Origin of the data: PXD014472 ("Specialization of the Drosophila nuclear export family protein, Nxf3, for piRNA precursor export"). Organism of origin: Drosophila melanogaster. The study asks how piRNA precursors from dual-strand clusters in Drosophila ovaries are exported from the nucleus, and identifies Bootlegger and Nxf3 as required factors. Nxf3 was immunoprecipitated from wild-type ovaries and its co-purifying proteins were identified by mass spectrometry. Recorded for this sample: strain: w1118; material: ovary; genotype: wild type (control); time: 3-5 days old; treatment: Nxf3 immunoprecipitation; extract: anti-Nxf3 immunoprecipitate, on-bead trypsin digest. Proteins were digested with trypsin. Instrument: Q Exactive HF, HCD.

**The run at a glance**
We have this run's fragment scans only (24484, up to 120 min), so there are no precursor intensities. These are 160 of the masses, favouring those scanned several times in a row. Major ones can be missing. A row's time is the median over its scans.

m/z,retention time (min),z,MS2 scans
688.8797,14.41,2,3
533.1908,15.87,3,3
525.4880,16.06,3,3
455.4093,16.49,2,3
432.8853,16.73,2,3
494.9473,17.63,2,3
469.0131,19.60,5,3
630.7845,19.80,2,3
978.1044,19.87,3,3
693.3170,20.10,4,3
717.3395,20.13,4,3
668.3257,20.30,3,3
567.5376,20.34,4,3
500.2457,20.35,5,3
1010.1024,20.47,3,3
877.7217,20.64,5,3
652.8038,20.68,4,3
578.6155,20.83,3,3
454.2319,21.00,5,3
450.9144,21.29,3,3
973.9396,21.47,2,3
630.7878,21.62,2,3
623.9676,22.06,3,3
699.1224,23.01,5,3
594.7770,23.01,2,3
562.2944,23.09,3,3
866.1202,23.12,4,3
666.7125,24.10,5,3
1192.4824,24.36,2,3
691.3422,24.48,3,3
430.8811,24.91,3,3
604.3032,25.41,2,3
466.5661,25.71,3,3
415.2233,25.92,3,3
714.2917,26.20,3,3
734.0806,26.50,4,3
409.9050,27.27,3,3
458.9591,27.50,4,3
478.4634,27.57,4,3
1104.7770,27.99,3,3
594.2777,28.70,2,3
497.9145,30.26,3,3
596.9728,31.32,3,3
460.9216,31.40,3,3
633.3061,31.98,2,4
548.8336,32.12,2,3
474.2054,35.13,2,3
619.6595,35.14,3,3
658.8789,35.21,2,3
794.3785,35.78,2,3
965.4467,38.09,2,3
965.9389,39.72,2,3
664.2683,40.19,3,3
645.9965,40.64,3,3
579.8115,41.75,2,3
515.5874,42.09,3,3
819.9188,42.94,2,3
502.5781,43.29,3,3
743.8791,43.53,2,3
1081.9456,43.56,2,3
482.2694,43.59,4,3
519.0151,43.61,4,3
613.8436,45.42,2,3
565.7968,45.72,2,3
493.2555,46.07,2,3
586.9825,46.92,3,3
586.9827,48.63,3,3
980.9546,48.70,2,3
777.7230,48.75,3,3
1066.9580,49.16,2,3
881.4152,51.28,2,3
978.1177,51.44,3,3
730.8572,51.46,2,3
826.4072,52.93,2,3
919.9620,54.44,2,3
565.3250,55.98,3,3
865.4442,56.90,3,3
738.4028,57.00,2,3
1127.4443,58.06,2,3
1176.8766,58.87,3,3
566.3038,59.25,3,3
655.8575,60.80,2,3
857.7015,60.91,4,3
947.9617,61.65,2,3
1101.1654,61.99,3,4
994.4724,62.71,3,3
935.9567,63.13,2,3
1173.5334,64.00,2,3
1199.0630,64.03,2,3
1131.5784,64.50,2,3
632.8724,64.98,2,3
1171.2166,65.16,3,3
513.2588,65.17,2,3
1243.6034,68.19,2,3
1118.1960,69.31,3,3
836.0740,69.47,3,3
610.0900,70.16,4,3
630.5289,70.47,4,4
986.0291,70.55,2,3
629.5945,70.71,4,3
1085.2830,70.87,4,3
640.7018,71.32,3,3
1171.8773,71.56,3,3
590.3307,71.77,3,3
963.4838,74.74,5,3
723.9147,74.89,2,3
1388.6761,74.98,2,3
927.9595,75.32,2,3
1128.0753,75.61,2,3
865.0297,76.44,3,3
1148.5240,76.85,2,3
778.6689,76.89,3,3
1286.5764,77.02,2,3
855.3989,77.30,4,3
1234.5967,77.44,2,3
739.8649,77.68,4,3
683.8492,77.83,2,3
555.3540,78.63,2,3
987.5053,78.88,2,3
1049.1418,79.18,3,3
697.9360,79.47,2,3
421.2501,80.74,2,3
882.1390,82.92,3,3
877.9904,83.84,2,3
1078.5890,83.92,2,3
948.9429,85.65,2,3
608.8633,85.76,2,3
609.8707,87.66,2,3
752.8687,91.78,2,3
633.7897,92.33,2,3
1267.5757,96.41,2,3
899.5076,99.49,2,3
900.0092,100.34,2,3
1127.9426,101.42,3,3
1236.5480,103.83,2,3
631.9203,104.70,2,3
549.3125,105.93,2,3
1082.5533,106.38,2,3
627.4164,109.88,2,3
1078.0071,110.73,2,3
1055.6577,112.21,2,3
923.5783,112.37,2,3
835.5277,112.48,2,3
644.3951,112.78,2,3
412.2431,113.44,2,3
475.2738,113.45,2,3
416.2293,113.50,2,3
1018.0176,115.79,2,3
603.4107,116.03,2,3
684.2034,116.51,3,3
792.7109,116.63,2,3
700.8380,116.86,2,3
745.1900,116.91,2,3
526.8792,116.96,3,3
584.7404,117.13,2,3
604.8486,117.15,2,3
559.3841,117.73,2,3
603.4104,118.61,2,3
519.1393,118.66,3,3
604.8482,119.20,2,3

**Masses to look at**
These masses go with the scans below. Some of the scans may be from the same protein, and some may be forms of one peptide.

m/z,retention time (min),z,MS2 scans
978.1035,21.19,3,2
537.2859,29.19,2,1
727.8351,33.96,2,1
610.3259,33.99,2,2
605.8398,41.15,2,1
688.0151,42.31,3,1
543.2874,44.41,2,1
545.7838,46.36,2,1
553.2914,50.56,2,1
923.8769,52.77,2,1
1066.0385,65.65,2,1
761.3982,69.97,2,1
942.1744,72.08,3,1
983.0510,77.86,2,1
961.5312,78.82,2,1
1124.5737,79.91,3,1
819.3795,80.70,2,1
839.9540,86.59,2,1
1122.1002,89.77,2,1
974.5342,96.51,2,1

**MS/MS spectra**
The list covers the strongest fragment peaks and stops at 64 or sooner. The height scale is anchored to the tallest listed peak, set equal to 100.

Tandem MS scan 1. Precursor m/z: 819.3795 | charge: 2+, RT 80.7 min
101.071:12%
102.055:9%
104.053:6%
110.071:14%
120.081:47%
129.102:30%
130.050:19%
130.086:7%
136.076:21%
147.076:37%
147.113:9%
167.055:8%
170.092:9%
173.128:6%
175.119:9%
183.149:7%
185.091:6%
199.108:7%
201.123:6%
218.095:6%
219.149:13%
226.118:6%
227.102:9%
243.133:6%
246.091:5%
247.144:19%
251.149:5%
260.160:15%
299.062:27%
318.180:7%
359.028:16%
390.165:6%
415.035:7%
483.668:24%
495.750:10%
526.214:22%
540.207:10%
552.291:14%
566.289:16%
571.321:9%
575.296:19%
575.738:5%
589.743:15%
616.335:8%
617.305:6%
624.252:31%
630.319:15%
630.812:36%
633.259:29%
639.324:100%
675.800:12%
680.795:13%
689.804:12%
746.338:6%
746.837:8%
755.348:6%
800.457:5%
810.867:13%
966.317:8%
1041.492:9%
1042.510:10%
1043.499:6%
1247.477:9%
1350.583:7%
Likeliest peptide: no confident match

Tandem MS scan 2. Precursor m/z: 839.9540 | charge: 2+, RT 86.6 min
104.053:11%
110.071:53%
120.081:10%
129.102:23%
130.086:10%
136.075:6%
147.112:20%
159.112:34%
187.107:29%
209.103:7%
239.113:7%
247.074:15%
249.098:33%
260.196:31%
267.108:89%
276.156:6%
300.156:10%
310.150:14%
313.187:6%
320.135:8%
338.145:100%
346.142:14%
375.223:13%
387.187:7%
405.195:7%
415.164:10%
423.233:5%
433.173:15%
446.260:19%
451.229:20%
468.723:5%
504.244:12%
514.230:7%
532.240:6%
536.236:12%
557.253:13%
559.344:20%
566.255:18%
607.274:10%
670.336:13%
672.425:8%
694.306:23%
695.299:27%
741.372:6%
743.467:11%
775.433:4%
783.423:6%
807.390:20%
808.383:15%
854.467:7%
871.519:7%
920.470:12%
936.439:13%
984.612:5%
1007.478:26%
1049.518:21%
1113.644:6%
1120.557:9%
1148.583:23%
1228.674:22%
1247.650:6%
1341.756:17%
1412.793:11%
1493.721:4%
Likeliest peptide: [Acetyl]-SHAIDELQAIIADLK
P(correct): 99%
Fragment matches: 338.145 -> b3+; 267.108 -> b2+; 110.071 -> immonium H; 249.098 -> b2-H2O+; 260.196 -> y2+; 695.299 -> b6+; 1007.478 -> b9+; 129.102 -> y1-H2O+; 1228.674 -> y11+; 147.112 -> y1+; 559.344 -> y5+; 451.229 -> b4+; 446.260 -> y4+; 566.255 -> b5+; 1341.756 -> y12+; 808.383 -> b7+; 310.150 -> a3+; 936.439 -> b8+; 375.223 -> y3+; 504.244 -> b9++; 1412.793 -> y13+; 743.467 -> y7+; 300.156 -> int AID; 130.086 -> y1-NH3+; 1120.557 -> b10+; 672.425 -> y6+; 320.135 -> b3-H2O+; 209.103 -> int HA; 871.519 -> y8+; 239.113 -> a2+; 1113.644 -> y10+; 313.187 -> int LQA; 423.233 -> a4+; 984.612 -> y9+; 468.723 -> b8++; 775.433 -> y14++

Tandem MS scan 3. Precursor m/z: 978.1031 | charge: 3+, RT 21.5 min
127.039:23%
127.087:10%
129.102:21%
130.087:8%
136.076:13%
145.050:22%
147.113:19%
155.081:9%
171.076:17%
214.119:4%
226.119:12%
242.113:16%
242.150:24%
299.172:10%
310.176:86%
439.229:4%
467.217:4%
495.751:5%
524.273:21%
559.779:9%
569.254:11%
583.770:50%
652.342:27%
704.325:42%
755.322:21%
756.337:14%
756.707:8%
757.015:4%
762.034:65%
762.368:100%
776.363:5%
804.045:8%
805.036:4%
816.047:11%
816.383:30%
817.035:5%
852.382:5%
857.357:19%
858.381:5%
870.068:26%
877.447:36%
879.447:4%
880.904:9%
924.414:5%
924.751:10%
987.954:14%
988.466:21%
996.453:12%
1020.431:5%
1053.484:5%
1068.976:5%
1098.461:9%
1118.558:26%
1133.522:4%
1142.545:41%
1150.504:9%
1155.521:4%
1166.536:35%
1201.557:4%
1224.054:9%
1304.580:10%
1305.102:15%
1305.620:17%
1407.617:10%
Likeliest peptide: none found

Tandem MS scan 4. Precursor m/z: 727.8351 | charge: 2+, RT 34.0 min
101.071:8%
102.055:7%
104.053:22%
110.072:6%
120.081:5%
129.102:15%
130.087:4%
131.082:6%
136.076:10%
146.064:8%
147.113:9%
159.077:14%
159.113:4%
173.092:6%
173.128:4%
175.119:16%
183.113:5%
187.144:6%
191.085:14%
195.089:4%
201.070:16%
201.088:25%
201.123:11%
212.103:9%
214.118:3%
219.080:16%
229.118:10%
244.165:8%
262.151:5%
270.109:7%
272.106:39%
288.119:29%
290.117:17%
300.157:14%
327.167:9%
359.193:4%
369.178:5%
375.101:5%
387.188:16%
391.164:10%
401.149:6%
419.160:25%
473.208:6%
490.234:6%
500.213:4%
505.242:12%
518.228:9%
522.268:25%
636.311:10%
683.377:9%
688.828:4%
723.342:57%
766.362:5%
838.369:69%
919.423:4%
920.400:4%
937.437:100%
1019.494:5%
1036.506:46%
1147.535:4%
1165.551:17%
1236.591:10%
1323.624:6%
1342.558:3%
Likeliest peptide: MSAEVVDSNPYSR
P(correct): 99%
Fragment matches: 937.437 -> y8+; 838.369 -> y7+; 723.342 -> y6+; 1036.506 -> y9+; 272.106 -> b3-H2O+; 288.119 -> int SAE; 419.160 -> b4+; 522.268 -> y4+; 201.088 -> int AE; 104.053 -> immonium M; 1165.551 -> y10+; 290.117 -> b3+; 387.188 -> int SAEV; 201.070 -> b2-H2O+; 219.080 -> b2+; 175.119 -> y1+; 191.085 -> a2+; 300.157 -> int AEV; 159.077 -> int SA; 505.242 -> y4-NH3+; 201.123 -> int EV-CO; 636.311 -> y5+; 136.076 -> immonium Y; 1236.591 -> y11+; 391.164 -> a4+; 229.118 -> int EV; 212.103 -> int NP; 518.228 -> b5+; 270.109 -> int SAE-H2O; 102.055 -> immonium E; 1323.624 -> y12+; 173.092 -> int AE-CO; 490.234 -> a5+; 131.082 -> int SA-CO; 401.149 -> b4-H2O+; 262.151 -> y2+; 500.213 -> b5-H2O+; 919.423 -> y8-H2O+; 1147.535 -> y10-H2O+

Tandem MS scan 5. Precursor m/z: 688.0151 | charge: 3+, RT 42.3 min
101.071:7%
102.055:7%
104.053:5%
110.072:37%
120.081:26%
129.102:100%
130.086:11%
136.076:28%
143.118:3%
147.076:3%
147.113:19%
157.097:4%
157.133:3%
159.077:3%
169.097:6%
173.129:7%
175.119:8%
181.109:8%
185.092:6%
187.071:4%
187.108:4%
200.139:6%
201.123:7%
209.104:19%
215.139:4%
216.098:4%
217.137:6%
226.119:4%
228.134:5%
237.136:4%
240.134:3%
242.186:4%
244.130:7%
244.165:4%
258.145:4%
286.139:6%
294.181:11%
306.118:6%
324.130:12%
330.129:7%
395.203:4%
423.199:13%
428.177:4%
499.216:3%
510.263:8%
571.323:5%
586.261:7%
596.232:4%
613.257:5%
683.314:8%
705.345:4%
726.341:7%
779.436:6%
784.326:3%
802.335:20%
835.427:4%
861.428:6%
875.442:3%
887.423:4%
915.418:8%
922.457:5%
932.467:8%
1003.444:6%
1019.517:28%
Likeliest peptide: HADVYTDLKPSNEANIFK
P(correct): 99%
Fragment matches: 129.102 -> y1-H2O+; 110.072 -> immonium H; 1019.517 -> y9+; 136.076 -> immonium Y; 120.081 -> immonium F; 802.335 -> b7+; 147.113 -> y1+; 209.104 -> b2+; 423.199 -> b4+; 324.130 -> b3+; 130.086 -> y1-NH3+; 294.181 -> y2+; 181.109 -> a2+; 915.418 -> b8+; 510.263 -> y9++; 586.261 -> b5+; 102.055 -> immonium E; 286.139 -> int ADV; 185.092 -> int PS; 306.118 -> b3-H2O+; 200.139 -> int NI-CO; 613.257 -> int PSNEAN; 228.134 -> int NI; 922.457 -> y8+; 428.177 -> int PSNE; 187.071 -> int AD; 835.427 -> y7+; 395.203 -> a4+; 887.423 -> a8+; 157.097 -> int PS-CO; 242.186 -> int LK; 499.216 -> int PSNEA; 784.326 -> b7-H2O+; 159.077 -> int AD-CO

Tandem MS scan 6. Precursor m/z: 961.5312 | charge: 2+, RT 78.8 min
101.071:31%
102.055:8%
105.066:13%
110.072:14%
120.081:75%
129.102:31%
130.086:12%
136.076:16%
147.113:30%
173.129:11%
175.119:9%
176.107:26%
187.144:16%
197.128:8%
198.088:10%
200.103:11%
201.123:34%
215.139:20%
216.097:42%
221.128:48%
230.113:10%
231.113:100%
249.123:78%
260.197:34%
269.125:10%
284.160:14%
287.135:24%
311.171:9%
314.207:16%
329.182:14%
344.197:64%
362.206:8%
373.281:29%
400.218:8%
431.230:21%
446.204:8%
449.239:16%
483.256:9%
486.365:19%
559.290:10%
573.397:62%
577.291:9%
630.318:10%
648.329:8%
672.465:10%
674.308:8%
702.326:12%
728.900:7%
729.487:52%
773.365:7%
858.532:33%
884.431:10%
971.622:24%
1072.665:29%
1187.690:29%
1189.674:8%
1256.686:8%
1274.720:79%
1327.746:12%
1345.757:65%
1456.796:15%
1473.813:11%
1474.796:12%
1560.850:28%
Likeliest peptide: FTLSQASDTLEGVSLLLK
P(correct): 99%
Fragment matches: 231.113 -> b2-H2O+; 1274.720 -> y12+; 249.123 -> b2+; 120.081 -> immonium F; 1345.757 -> y13+; 344.197 -> b3-H2O+; 573.397 -> y5+; 729.487 -> y7+; 221.128 -> a2+; 216.097 -> int SQ; 260.197 -> y2+; 201.123 -> int LS; 858.532 -> y8+; 101.071 -> immonium Q; 129.102 -> y1-H2O+; 147.113 -> y1+; 373.281 -> y3+; 1187.690 -> y11+; 1072.665 -> y10+; 1560.850 -> y15+; 971.622 -> y9+; 287.135 -> int SQA; 431.230 -> b4-H2O+; 215.139 -> int TL; 486.365 -> y4+; 449.239 -> b4+; 314.207 -> int SLL; 187.144 -> int TL-CO; 1456.796 -> y14-NH3+; 329.182 -> int LSQ; 130.086 -> y1-NH3+; 1327.746 -> y13-H2O+; 173.129 -> int LS-CO; 1473.813 -> y14+; 200.103 -> int QA; 198.088 -> int SQ-H2O; 559.290 -> b5-H2O+; 630.318 -> b6-H2O+; 672.465 -> y6+; 269.125 -> int SQA-H2O; 311.171 -> int LSQ-H2O; 197.128 -> int TL-H2O; 400.218 -> int LSQA; 648.329 -> b6+; 362.206 -> b3+; 102.055 -> immonium E; 728.900 -> y14-NH3++

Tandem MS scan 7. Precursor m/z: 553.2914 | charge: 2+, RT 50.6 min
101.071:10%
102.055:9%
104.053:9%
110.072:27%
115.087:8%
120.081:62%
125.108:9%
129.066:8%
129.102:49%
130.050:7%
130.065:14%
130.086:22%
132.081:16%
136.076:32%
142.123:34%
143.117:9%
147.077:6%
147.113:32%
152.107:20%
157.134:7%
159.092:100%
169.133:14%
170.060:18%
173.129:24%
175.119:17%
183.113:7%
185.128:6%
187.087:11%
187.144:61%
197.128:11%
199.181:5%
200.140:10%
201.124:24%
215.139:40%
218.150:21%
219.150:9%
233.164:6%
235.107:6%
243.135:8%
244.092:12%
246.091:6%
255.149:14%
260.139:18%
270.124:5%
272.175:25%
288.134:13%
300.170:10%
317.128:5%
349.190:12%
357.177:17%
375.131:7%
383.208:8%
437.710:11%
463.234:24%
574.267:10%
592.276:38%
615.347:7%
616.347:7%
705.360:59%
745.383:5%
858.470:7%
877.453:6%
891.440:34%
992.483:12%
Likeliest peptide: LTWLENMAK
P(correct): 99%
Fragment matches: 159.092 -> immonium W; 187.144 -> a2+; 705.360 -> y6+; 129.102 -> y1-H2O+; 215.139 -> b2+; 592.276 -> y5+; 891.440 -> y7+; 147.113 -> y1+; 272.175 -> int WL-CO; 201.124 -> y2-NH3+; 463.234 -> y4+; 130.086 -> y1-NH3+; 218.150 -> y2+; 260.139 -> int TW-CO; 357.177 -> int LEN; 288.134 -> int TW; 349.190 -> y3+; 992.483 -> y8+; 244.092 -> int EN; 437.710 -> y7-NH3++; 197.128 -> b2-H2O+; 574.267 -> y5-H2O+; 200.140 -> y2-H2O+; 300.170 -> int WL; 104.053 -> immonium M; 102.055 -> immonium E; 383.208 -> b3-H2O+; 243.135 -> int LE; 375.131 -> int ENM; 246.091 -> int NM; 317.128 -> int NMA; 270.124 -> int TW-H2O

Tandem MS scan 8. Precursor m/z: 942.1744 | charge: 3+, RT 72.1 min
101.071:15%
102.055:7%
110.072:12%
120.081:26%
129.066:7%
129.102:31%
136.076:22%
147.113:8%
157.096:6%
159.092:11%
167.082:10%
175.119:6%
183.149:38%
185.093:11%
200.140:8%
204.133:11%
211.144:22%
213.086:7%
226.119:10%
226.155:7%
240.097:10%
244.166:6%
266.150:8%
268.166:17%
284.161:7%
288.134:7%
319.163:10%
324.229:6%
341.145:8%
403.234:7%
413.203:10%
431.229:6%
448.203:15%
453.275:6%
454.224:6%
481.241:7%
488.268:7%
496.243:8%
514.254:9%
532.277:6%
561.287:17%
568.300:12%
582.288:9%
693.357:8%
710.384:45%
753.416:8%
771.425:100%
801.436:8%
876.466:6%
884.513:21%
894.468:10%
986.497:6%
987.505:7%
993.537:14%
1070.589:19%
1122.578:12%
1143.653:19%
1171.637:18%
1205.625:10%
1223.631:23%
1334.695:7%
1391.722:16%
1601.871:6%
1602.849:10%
Likeliest peptide: KPQDLQPSVETPIGYTWLPLLEDGK
P(correct): 90%
Fragment matches: 771.425 -> y7+; 710.384 -> b6+; 183.149 -> int PI-CO; 129.102 -> y1-H2O+; 1223.631 -> b11+; 136.076 -> immonium Y; 211.144 -> int PI; 884.513 -> y8+; 1070.589 -> y9+; 1171.637 -> y10+; 268.166 -> int PIG; 561.287 -> y5+; 1391.722 -> y12+; 448.203 -> y4+; 101.071 -> immonium Q; 993.537 -> b9+; 1122.578 -> b10+; 568.300 -> int PLLED; 185.093 -> int PS; 159.092 -> immonium W; 204.133 -> y2+; 319.163 -> y3+; 226.119 -> b4-H2O++; 1205.625 -> b11-H2O+; 894.468 -> b8+; 167.082 -> int PS-H2O; 413.203 -> int PSVE; 514.254 -> int PSVET; 582.288 -> int PQDLQ; 341.145 -> int PQD; 147.113 -> y1+; 801.436 -> y14++; 693.357 -> b6-NH3+; 266.150 -> int PSV-H2O; 753.416 -> y7-H2O+; 1334.695 -> y11+; 102.055 -> immonium E; 226.155 -> b2+; 284.161 -> int PSV; 488.268 -> b9-H2O++; 288.134 -> int TW; 157.096 -> int PS-CO; 876.466 -> b8-H2O+; 532.277 -> int PIGYT; 1601.871 -> y14+; 324.229 -> int LPL; 431.229 -> int PIGY

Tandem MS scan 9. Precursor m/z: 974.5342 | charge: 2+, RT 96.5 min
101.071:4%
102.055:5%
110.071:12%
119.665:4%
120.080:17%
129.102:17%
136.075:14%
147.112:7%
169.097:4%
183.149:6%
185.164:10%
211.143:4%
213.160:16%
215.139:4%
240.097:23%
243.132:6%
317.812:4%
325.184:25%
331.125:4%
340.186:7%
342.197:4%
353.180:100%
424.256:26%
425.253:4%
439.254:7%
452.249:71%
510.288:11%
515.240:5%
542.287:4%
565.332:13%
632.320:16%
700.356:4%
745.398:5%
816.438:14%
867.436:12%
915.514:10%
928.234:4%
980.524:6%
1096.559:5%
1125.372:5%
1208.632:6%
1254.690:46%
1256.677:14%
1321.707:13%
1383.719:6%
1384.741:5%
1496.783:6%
Likeliest peptide: [Gln->pyro-Glu]-QQIVLEPIEVAIEDIQK
P(correct): 99%
Fragment matches: 353.180 -> b3+; 452.249 -> b4+; 1254.690 -> y11+; 424.256 -> a4+; 325.184 -> a3+; 240.097 -> b2+; 129.102 -> y1-H2O+; 632.320 -> y5+; 213.160 -> int IV; 816.438 -> y7+; 565.332 -> b5+; 510.288 -> int PIEVA; 915.514 -> y8+; 185.164 -> int IV-CO; 147.112 -> y1+; 340.186 -> int LEP; 439.254 -> int VLEP; 1383.719 -> y12+; 183.149 -> int PI-CO; 243.132 -> int LE; 745.398 -> y6+; 102.055 -> immonium E; 101.071 -> immonium Q; 215.139 -> int LE-CO; 211.143 -> int PI

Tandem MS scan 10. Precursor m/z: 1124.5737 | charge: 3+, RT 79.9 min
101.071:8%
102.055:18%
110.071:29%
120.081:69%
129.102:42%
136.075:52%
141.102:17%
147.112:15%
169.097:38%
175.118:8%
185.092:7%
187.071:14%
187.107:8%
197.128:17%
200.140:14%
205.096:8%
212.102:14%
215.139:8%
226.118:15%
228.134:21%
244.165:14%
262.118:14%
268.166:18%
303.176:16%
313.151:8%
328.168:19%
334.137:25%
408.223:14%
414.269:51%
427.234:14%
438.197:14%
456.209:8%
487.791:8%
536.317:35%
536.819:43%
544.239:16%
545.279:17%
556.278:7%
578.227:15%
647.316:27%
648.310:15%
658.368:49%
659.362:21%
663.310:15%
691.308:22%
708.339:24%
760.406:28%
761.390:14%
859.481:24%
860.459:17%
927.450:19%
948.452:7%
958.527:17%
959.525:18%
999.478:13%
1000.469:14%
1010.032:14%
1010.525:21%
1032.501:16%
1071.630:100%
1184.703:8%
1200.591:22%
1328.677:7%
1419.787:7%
Likeliest peptide: FGEFNLPVMVESPPEN[Deamidated]YSFIPPNVHLPGIK picked at isotope +2
P(correct): 55%
Competing matches: FGEFNLPVMVESPPENYSFIPPNVHLPGIK picked at isotope +3, 30%; something else, 15%
A deamidated peptide is hard to tell from a heavier isotope of the unmodified one.
Fragment matches, taking the likeliest candidate: 1071.630 -> y10+; 120.081 -> immonium F; 136.075 -> immonium Y; 414.269 -> y4+; 658.368 -> int PPNVHL; 536.819 -> y10++ isotope; 129.102 -> y1-H2O+; 536.317 -> y10++; 110.071 -> immonium H; 334.137 -> b3+; 708.339 -> b6+; 691.308 -> b6-NH3+; 1010.525 -> y18++; 328.168 -> int PVM; 268.166 -> int LPG; 102.055 -> immonium E; 545.279 -> int PPNVH; 147.112 -> y1+; 578.227 -> b5-NH3+; 427.234 -> int PVMV; 408.223 -> int PPNV; 205.096 -> b2+; 487.791 -> y9++; 1184.703 -> y11+; 556.278 -> int PVMVE

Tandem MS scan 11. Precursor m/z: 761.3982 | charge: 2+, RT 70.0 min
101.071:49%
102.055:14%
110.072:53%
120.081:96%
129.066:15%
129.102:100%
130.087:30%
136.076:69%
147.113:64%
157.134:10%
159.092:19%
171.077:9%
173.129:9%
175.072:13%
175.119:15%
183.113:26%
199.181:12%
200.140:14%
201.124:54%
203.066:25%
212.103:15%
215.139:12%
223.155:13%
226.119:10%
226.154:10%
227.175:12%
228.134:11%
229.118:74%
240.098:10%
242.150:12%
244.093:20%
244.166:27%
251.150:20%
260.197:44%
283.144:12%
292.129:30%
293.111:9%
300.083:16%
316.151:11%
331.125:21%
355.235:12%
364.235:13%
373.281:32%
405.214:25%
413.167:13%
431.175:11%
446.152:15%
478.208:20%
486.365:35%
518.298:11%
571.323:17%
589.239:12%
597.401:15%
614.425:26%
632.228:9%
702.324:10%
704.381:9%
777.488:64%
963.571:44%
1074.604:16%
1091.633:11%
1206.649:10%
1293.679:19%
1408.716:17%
Likeliest peptide: IDSDQWYQLLLK
P(correct): 90%
Fragment matches: 129.102 -> y1-H2O+; 229.118 -> b2+; 136.076 -> immonium Y; 777.488 -> y6+; 147.113 -> y1+; 201.124 -> a2+; 101.071 -> immonium Q; 260.197 -> y2+; 963.571 -> y7+; 486.365 -> y4+; 373.281 -> y3+; 130.087 -> y1-NH3+; 292.129 -> int YQ; 614.425 -> y5+; 405.214 -> int YQL; 203.066 -> int DS; 331.125 -> int SDQ; 478.208 -> int QWY; 244.093 -> int DQ; 159.092 -> immonium W; 1293.679 -> y10+; 1408.716 -> y11+; 1074.604 -> y8-NH3+; 597.401 -> y5-NH3+; 446.152 -> int DSDQ; 175.072 -> int DS-CO; 413.167 -> b4-H2O+; 227.175 -> int LL; 355.235 -> int QLL; 242.150 -> int QL; 199.181 -> int LL-CO; 316.151 -> b3+; 518.298 -> int YQLL; 431.175 -> b4+; 1091.633 -> y8+; 1206.649 -> y9+

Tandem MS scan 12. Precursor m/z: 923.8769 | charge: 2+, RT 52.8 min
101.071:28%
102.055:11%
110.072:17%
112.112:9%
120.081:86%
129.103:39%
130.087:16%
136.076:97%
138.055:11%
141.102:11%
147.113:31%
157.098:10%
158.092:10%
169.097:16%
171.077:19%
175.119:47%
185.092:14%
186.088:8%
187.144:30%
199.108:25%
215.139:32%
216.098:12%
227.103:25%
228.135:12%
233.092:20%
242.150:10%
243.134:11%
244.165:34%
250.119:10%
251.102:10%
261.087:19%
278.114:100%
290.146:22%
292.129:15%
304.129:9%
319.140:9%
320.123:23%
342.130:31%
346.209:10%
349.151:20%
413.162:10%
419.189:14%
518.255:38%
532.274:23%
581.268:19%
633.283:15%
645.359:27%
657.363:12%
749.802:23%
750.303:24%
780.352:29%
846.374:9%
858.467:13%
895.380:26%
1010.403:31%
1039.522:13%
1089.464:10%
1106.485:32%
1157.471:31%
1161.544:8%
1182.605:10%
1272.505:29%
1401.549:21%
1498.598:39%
Likeliest peptide: YNAPEDFDDFDVEDR
P(correct): 99%
Fragment matches: 278.114 -> b2+; 136.076 -> immonium Y; 120.081 -> immonium F; 175.119 -> y1+; 1498.598 -> y12+; 518.255 -> y4+; 342.130 -> int PED; 1157.471 -> y9+; 1010.403 -> y8+; 780.352 -> y6+; 1272.505 -> y10+; 895.380 -> y7+; 199.108 -> int PE-CO; 227.103 -> int PE; 750.303 -> y12++ isotope; 749.802 -> y12++; 290.146 -> y2+; 1401.549 -> y11+; 349.151 -> b3+; 261.087 -> b2-NH3+; 169.097 -> int AP; 633.283 -> y5+; 419.189 -> y3+; 141.102 -> int AP-CO; 102.055 -> immonium E; 250.119 -> a2+; 158.092 -> y1-NH3+; 186.088 -> int NA

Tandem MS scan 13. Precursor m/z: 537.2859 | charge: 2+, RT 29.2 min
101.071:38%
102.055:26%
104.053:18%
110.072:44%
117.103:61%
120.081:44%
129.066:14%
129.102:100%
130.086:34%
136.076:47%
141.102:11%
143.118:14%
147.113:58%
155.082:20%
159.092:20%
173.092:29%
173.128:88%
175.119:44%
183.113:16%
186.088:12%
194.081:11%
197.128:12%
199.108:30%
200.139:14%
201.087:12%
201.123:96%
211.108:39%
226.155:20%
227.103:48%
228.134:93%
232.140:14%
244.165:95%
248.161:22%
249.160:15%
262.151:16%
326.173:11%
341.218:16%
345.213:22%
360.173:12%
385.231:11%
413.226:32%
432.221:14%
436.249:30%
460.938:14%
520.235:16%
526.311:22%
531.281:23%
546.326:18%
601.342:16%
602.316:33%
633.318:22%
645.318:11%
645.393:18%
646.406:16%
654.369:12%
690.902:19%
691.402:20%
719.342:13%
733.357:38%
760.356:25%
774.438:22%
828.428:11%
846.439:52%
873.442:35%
Likeliest peptide: VQLMAGETPK
P(correct): 99%
Fragment matches: 129.102 -> y1-H2O+; 244.165 -> y2+; 228.134 -> b2+; 147.113 -> y1+; 846.439 -> y8+; 211.108 -> b2-NH3+; 101.071 -> immonium Q; 733.357 -> y7+; 130.086 -> y1-NH3+; 602.316 -> y6+; 102.055 -> immonium E; 531.281 -> y5+; 345.213 -> y3+; 226.155 -> y2-H2O+; 104.053 -> immonium M; 341.218 -> b3+; 200.139 -> a2+; 828.428 -> y8-H2O+

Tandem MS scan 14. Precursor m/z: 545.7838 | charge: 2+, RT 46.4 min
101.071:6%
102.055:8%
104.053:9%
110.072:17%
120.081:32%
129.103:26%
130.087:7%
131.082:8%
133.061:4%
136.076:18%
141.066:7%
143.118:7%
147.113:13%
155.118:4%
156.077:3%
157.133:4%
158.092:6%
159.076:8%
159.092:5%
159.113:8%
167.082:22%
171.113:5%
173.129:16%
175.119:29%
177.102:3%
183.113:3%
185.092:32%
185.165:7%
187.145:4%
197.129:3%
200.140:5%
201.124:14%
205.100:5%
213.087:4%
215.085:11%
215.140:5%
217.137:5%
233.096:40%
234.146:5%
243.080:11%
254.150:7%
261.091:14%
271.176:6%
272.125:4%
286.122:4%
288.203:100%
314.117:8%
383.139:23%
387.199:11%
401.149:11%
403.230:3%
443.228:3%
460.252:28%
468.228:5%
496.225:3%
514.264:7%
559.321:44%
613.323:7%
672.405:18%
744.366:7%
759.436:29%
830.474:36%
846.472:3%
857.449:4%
Likeliest peptide: EMASLVGDLR
P(correct): 99%
Fragment matches: 288.203 -> y2+; 559.321 -> y5+; 233.096 -> a2+; 830.474 -> y8+; 175.119 -> y1+; 759.436 -> y7+; 460.252 -> y4+; 672.405 -> y6+; 173.129 -> int SL-CO; 201.124 -> int SL; 261.091 -> b2+; 243.080 -> b2-H2O+; 401.149 -> b4-H2O+; 104.053 -> immonium M; 314.117 -> b3-H2O+; 159.076 -> int AS; 102.055 -> a1+; 131.082 -> int AS-CO; 141.066 -> int AS-H2O; 158.092 -> y1-NH3+; 271.176 -> y2-NH3+; 272.125 -> int VGD; 443.228 -> y4-NH3+; 403.230 -> y3+; 183.113 -> int SL-H2O

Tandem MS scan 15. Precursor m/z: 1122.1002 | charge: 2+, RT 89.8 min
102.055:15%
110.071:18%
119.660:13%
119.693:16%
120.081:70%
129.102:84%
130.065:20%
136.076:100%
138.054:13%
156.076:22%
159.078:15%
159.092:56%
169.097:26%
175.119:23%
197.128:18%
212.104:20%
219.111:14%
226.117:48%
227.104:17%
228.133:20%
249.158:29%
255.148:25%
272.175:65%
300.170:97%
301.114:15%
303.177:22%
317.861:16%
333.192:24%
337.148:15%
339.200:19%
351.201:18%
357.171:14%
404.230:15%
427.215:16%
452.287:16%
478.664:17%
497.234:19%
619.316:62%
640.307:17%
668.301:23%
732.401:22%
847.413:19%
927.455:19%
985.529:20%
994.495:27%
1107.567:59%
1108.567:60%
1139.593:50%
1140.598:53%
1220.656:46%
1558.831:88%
Likeliest peptide: WLVDGNPQLILFDIGSAAWK
P(correct): 90%
Fragment matches: 300.170 -> b2+; 129.102 -> y1-H2O+; 120.081 -> immonium F; 272.175 -> a2+; 619.316 -> y6+; 1108.567 -> y10+ isotope; 1107.567 -> y10+; 159.092 -> immonium W; 1220.656 -> y11+; 994.495 -> y9+; 333.192 -> y2+; 668.301 -> b6-NH3+; 732.401 -> y7+; 339.200 -> int PQL; 452.287 -> int PQLI; 404.230 -> y3+

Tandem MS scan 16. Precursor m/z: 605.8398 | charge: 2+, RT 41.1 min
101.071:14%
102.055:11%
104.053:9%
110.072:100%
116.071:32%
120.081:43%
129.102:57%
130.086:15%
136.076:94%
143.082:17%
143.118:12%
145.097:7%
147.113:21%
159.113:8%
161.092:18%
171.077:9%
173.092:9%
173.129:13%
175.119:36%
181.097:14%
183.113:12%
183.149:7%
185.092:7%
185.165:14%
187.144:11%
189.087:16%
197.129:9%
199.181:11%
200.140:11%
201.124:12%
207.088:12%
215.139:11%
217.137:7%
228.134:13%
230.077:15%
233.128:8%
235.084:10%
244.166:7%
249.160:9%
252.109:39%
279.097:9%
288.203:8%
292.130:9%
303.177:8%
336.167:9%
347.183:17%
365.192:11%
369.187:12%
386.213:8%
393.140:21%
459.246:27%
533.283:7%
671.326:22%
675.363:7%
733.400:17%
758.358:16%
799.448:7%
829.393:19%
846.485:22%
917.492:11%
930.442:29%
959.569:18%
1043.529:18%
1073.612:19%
Likeliest peptide: HNILTVFPNR
P(correct): 99%
Fragment matches: 110.072 -> immonium H; 120.081 -> immonium F; 252.109 -> b2+; 175.119 -> y1+; 846.485 -> y7+; 1073.612 -> y9+; 959.569 -> y8+; 733.400 -> y6+; 347.183 -> b3-H2O+; 369.187 -> y3-NH3+; 365.192 -> b3+; 235.084 -> b2-NH3+; 386.213 -> y3+; 533.283 -> y4+

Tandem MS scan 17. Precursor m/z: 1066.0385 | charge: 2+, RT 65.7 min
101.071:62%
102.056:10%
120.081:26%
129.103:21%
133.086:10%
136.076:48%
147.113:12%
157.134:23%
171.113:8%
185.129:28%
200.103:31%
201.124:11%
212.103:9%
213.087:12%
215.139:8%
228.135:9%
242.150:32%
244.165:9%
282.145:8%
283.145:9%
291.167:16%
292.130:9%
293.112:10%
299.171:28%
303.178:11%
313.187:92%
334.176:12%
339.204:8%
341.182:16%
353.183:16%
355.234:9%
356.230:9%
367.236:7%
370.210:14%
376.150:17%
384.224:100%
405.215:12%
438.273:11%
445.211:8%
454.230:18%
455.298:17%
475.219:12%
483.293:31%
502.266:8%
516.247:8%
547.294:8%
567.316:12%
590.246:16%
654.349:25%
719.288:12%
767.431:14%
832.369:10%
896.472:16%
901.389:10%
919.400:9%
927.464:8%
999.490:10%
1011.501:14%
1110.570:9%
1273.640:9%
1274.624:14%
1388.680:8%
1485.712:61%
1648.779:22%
Likeliest peptide: ALQAVYPDYVDELSLYGSK
P(correct): 99%
Fragment matches: 384.224 -> b4+; 313.187 -> b3+; 101.071 -> immonium Q; 1485.712 -> y13+; 136.076 -> immonium Y; 242.150 -> int LQ; 200.103 -> int QA; 483.293 -> b5+; 299.171 -> int QAV; 185.129 -> b2+; 654.349 -> y6+; 157.134 -> a2+; 1648.779 -> y14+; 129.103 -> y1-H2O+; 454.230 -> y4+; 455.298 -> a5+; 376.150 -> int YPD; 291.167 -> y3+; 896.472 -> y8+; 590.246 -> int PDYVD; 1011.501 -> y9+; 767.431 -> y7+; 213.087 -> int PD; 334.176 -> int AVY; 567.316 -> y5+; 147.113 -> y1+; 475.219 -> int VYPD; 719.288 -> int PDYVDE; 201.124 -> int LS; 102.056 -> immonium E; 1110.570 -> y10+; 356.230 -> a4+; 1273.640 -> y11+; 171.113 -> int AV

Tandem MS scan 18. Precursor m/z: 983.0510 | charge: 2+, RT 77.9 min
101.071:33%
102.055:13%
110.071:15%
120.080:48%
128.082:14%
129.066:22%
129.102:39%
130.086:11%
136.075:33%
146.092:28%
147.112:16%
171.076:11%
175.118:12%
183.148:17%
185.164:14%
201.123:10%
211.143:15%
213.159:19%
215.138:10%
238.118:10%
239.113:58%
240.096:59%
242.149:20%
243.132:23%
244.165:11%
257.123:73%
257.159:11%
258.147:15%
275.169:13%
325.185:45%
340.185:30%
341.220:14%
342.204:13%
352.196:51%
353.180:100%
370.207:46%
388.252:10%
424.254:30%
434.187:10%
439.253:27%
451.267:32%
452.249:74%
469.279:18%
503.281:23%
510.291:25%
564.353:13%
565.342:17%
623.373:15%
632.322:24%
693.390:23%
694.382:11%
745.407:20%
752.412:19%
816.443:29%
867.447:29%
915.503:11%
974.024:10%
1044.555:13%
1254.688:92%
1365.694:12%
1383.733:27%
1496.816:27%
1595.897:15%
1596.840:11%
Relative to scan 9, the neutral mass is about 17.03 Da heavier. Shared peaks include that scan's y1+, y5+, y6+, y7+, y8+, y11+ and y12+. Moved by the same mass: that scan's b2+ to 257.123, b3+ to 370.207, b4+ to 469.279.
Likeliest peptide: QQIVLEPIEVAIEDIQK
P(correct): 99%
Fragment matches: 353.180 -> b3-NH3+; 1254.688 -> y11+; 452.249 -> b4-NH3+; 257.123 -> b2+; 240.096 -> b2-NH3+; 239.113 -> b2-H2O+; 352.196 -> b3-H2O+; 370.207 -> b3+; 129.102 -> y1-H2O+; 101.071 -> a1+; 451.267 -> b4-H2O+; 340.185 -> int LEP; 816.443 -> y7+; 1383.733 -> y12+; 1496.816 -> y13+; 439.253 -> int VLEP; 510.291 -> int PIEVA; 632.322 -> y5+; 693.390 -> b6-H2O+; 243.132 -> int LE; 503.281 -> y4+; 242.149 -> int QI; 745.407 -> y6+; 213.159 -> int IV; 469.279 -> b4+; 183.148 -> int PI-CO; 147.112 -> y1+; 258.147 -> y2-NH3+; 211.143 -> int PI; 623.373 -> int PIEVAI; 1595.897 -> y14+; 185.164 -> int IV-CO; 102.055 -> immonium E; 564.353 -> b5-H2O+; 342.204 -> int VLE; 1044.555 -> y9+; 275.169 -> y2+; 257.159 -> y2-H2O+; 130.086 -> y1-NH3+; 915.503 -> y8+; 388.252 -> y3+; 215.138 -> int LE-CO

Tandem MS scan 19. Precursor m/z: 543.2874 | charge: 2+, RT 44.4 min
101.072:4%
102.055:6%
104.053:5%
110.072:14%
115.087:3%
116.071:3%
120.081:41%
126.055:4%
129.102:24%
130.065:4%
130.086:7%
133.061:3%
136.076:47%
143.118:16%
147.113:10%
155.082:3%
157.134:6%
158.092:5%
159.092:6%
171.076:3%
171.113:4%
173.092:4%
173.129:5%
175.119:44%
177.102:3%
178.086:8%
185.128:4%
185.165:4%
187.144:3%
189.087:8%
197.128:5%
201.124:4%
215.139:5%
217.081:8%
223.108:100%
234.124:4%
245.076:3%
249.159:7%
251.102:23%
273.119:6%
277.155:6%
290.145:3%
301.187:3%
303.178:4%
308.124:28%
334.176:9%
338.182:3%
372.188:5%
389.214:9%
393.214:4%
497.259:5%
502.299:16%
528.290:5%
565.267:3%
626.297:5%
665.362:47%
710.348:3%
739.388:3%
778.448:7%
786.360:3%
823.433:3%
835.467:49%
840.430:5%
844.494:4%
Likeliest peptide: SYGIYIVDR
P(correct): 99%
Fragment matches: 223.108 -> a2+; 835.467 -> y7+; 136.076 -> immonium Y; 665.362 -> y5+; 175.119 -> y1+; 308.124 -> b3+; 251.102 -> b2+; 143.118 -> int GI-CO; 502.299 -> y4+; 334.176 -> int YGI; 389.214 -> y3+; 249.159 -> int IY-CO; 778.448 -> y6+; 277.155 -> int IY; 273.119 -> y2-NH3+; 372.188 -> y3-NH3+; 158.092 -> y1-NH3+; 171.113 -> int GI; 290.145 -> y2+

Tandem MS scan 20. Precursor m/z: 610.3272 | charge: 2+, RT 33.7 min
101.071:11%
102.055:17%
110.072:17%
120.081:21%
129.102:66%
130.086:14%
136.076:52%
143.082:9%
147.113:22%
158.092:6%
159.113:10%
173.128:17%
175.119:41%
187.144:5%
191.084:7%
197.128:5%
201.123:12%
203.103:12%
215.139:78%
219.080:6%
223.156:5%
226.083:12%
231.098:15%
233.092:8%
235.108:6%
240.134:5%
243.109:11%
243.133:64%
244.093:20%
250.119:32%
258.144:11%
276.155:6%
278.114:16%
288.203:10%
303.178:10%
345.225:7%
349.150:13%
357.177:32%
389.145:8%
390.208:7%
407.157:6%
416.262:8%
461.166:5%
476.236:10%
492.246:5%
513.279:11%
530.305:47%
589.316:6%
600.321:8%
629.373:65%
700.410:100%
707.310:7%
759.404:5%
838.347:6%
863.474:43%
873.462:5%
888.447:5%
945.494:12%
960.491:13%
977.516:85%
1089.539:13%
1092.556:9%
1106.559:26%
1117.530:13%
Likeliest peptide: IENYAVNQLR
P(correct): 99%
Fragment matches: 700.410 -> y6+; 977.516 -> y8+; 215.139 -> a2+; 629.373 -> y5+; 243.133 -> b2+; 136.076 -> immonium Y; 530.305 -> y4+; 863.474 -> y7+; 175.119 -> y1+; 357.177 -> b3+; 250.119 -> int NY-CO; 1106.559 -> y9+; 244.093 -> int EN; 102.055 -> immonium E; 278.114 -> int NY; 349.150 -> int NYA; 960.491 -> y8-NH3+; 1089.539 -> y9-NH3+; 226.083 -> int EN-H2O; 513.279 -> y4-NH3+; 243.109 -> int NQ; 101.071 -> immonium Q; 288.203 -> y2+; 389.145 -> int ENY-H2O; 416.262 -> y3+; 407.157 -> int ENY; 235.108 -> int YA; 158.092 -> y1-NH3+

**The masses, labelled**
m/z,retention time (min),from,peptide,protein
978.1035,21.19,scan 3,unassigned,-
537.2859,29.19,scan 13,VQLMAGETPK,Zir
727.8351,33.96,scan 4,MSAEVVDSNPYSR,Uba5
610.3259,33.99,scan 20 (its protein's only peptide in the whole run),IENYAVNQLR,fit (rests on one peptide)
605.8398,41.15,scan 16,HNILTVFPNR,LD41874p (Q9VIW5)
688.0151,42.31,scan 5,HADVYTDLKPSNEANIFK,LD41874p (Q9VIW5)
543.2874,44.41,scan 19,SYGIYIVDR,Glys
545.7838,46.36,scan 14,EMASLVGDLR,Mccc2
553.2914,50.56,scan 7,LTWLENMAK,Zir
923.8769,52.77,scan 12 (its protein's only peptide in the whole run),YNAPEDFDDFDVEDR,sbr (rests on one peptide)
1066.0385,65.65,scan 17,ALQAVYPDYVDELSLYGSK,Glys
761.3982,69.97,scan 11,IDSDQWYQLLLK,LD41874p (Q9VIW5)
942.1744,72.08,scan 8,KPQDLQPSVETPIGYTWLPLLEDGK,Zir
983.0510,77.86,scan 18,QQIVLEPIEVAIEDIQK,Zir
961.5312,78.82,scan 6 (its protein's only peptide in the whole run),FTLSQASDTLEGVSLLLK,EMC8-9 (rests on one peptide)
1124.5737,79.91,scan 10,FGEFNLPVMVESPPEN[Deamidated]YSFIPPNVHLPGIK picked at isotope +2 (uncertain),Zir
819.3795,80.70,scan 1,unassigned,-
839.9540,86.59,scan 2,[Acetyl]-SHAIDELQAIIADLK,Uba5
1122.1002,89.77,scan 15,WLVDGNPQLILFDIGSAAWK,Glys
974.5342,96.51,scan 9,[Gln->pyro-Glu]-QQIVLEPIEVAIEDIQK,Zir

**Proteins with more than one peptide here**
- Scans 2 and 4: 2 peptides of Ubiquitin-like modifier-activating enzyme 5 (Uba5, Q9VYY3). These scans cover residues 2-16 and 43-55 of its 404 residues.
- Scans 5, 11 and 16: 3 peptides of LD41874p (Dmel\CG10237, Q9VIW5). These scans cover residues 122-149 and 297-308 of its 324 residues.
- Scans 7, 8, 9, 10, 13 and 18: 5 peptides of LD20667p (Zir, Q9VPI9). These scans cover residues 616-625, 687-711, 714-743, 1619-1627 and 1915-1931 of its 2064 residues.
- Scans 15, 17 and 19: 3 peptides of Glycogen [starch] synthase (Glys, Q9VFC8). These scans cover residues 129-148, 578-586 and 643-661 of its 709 residues.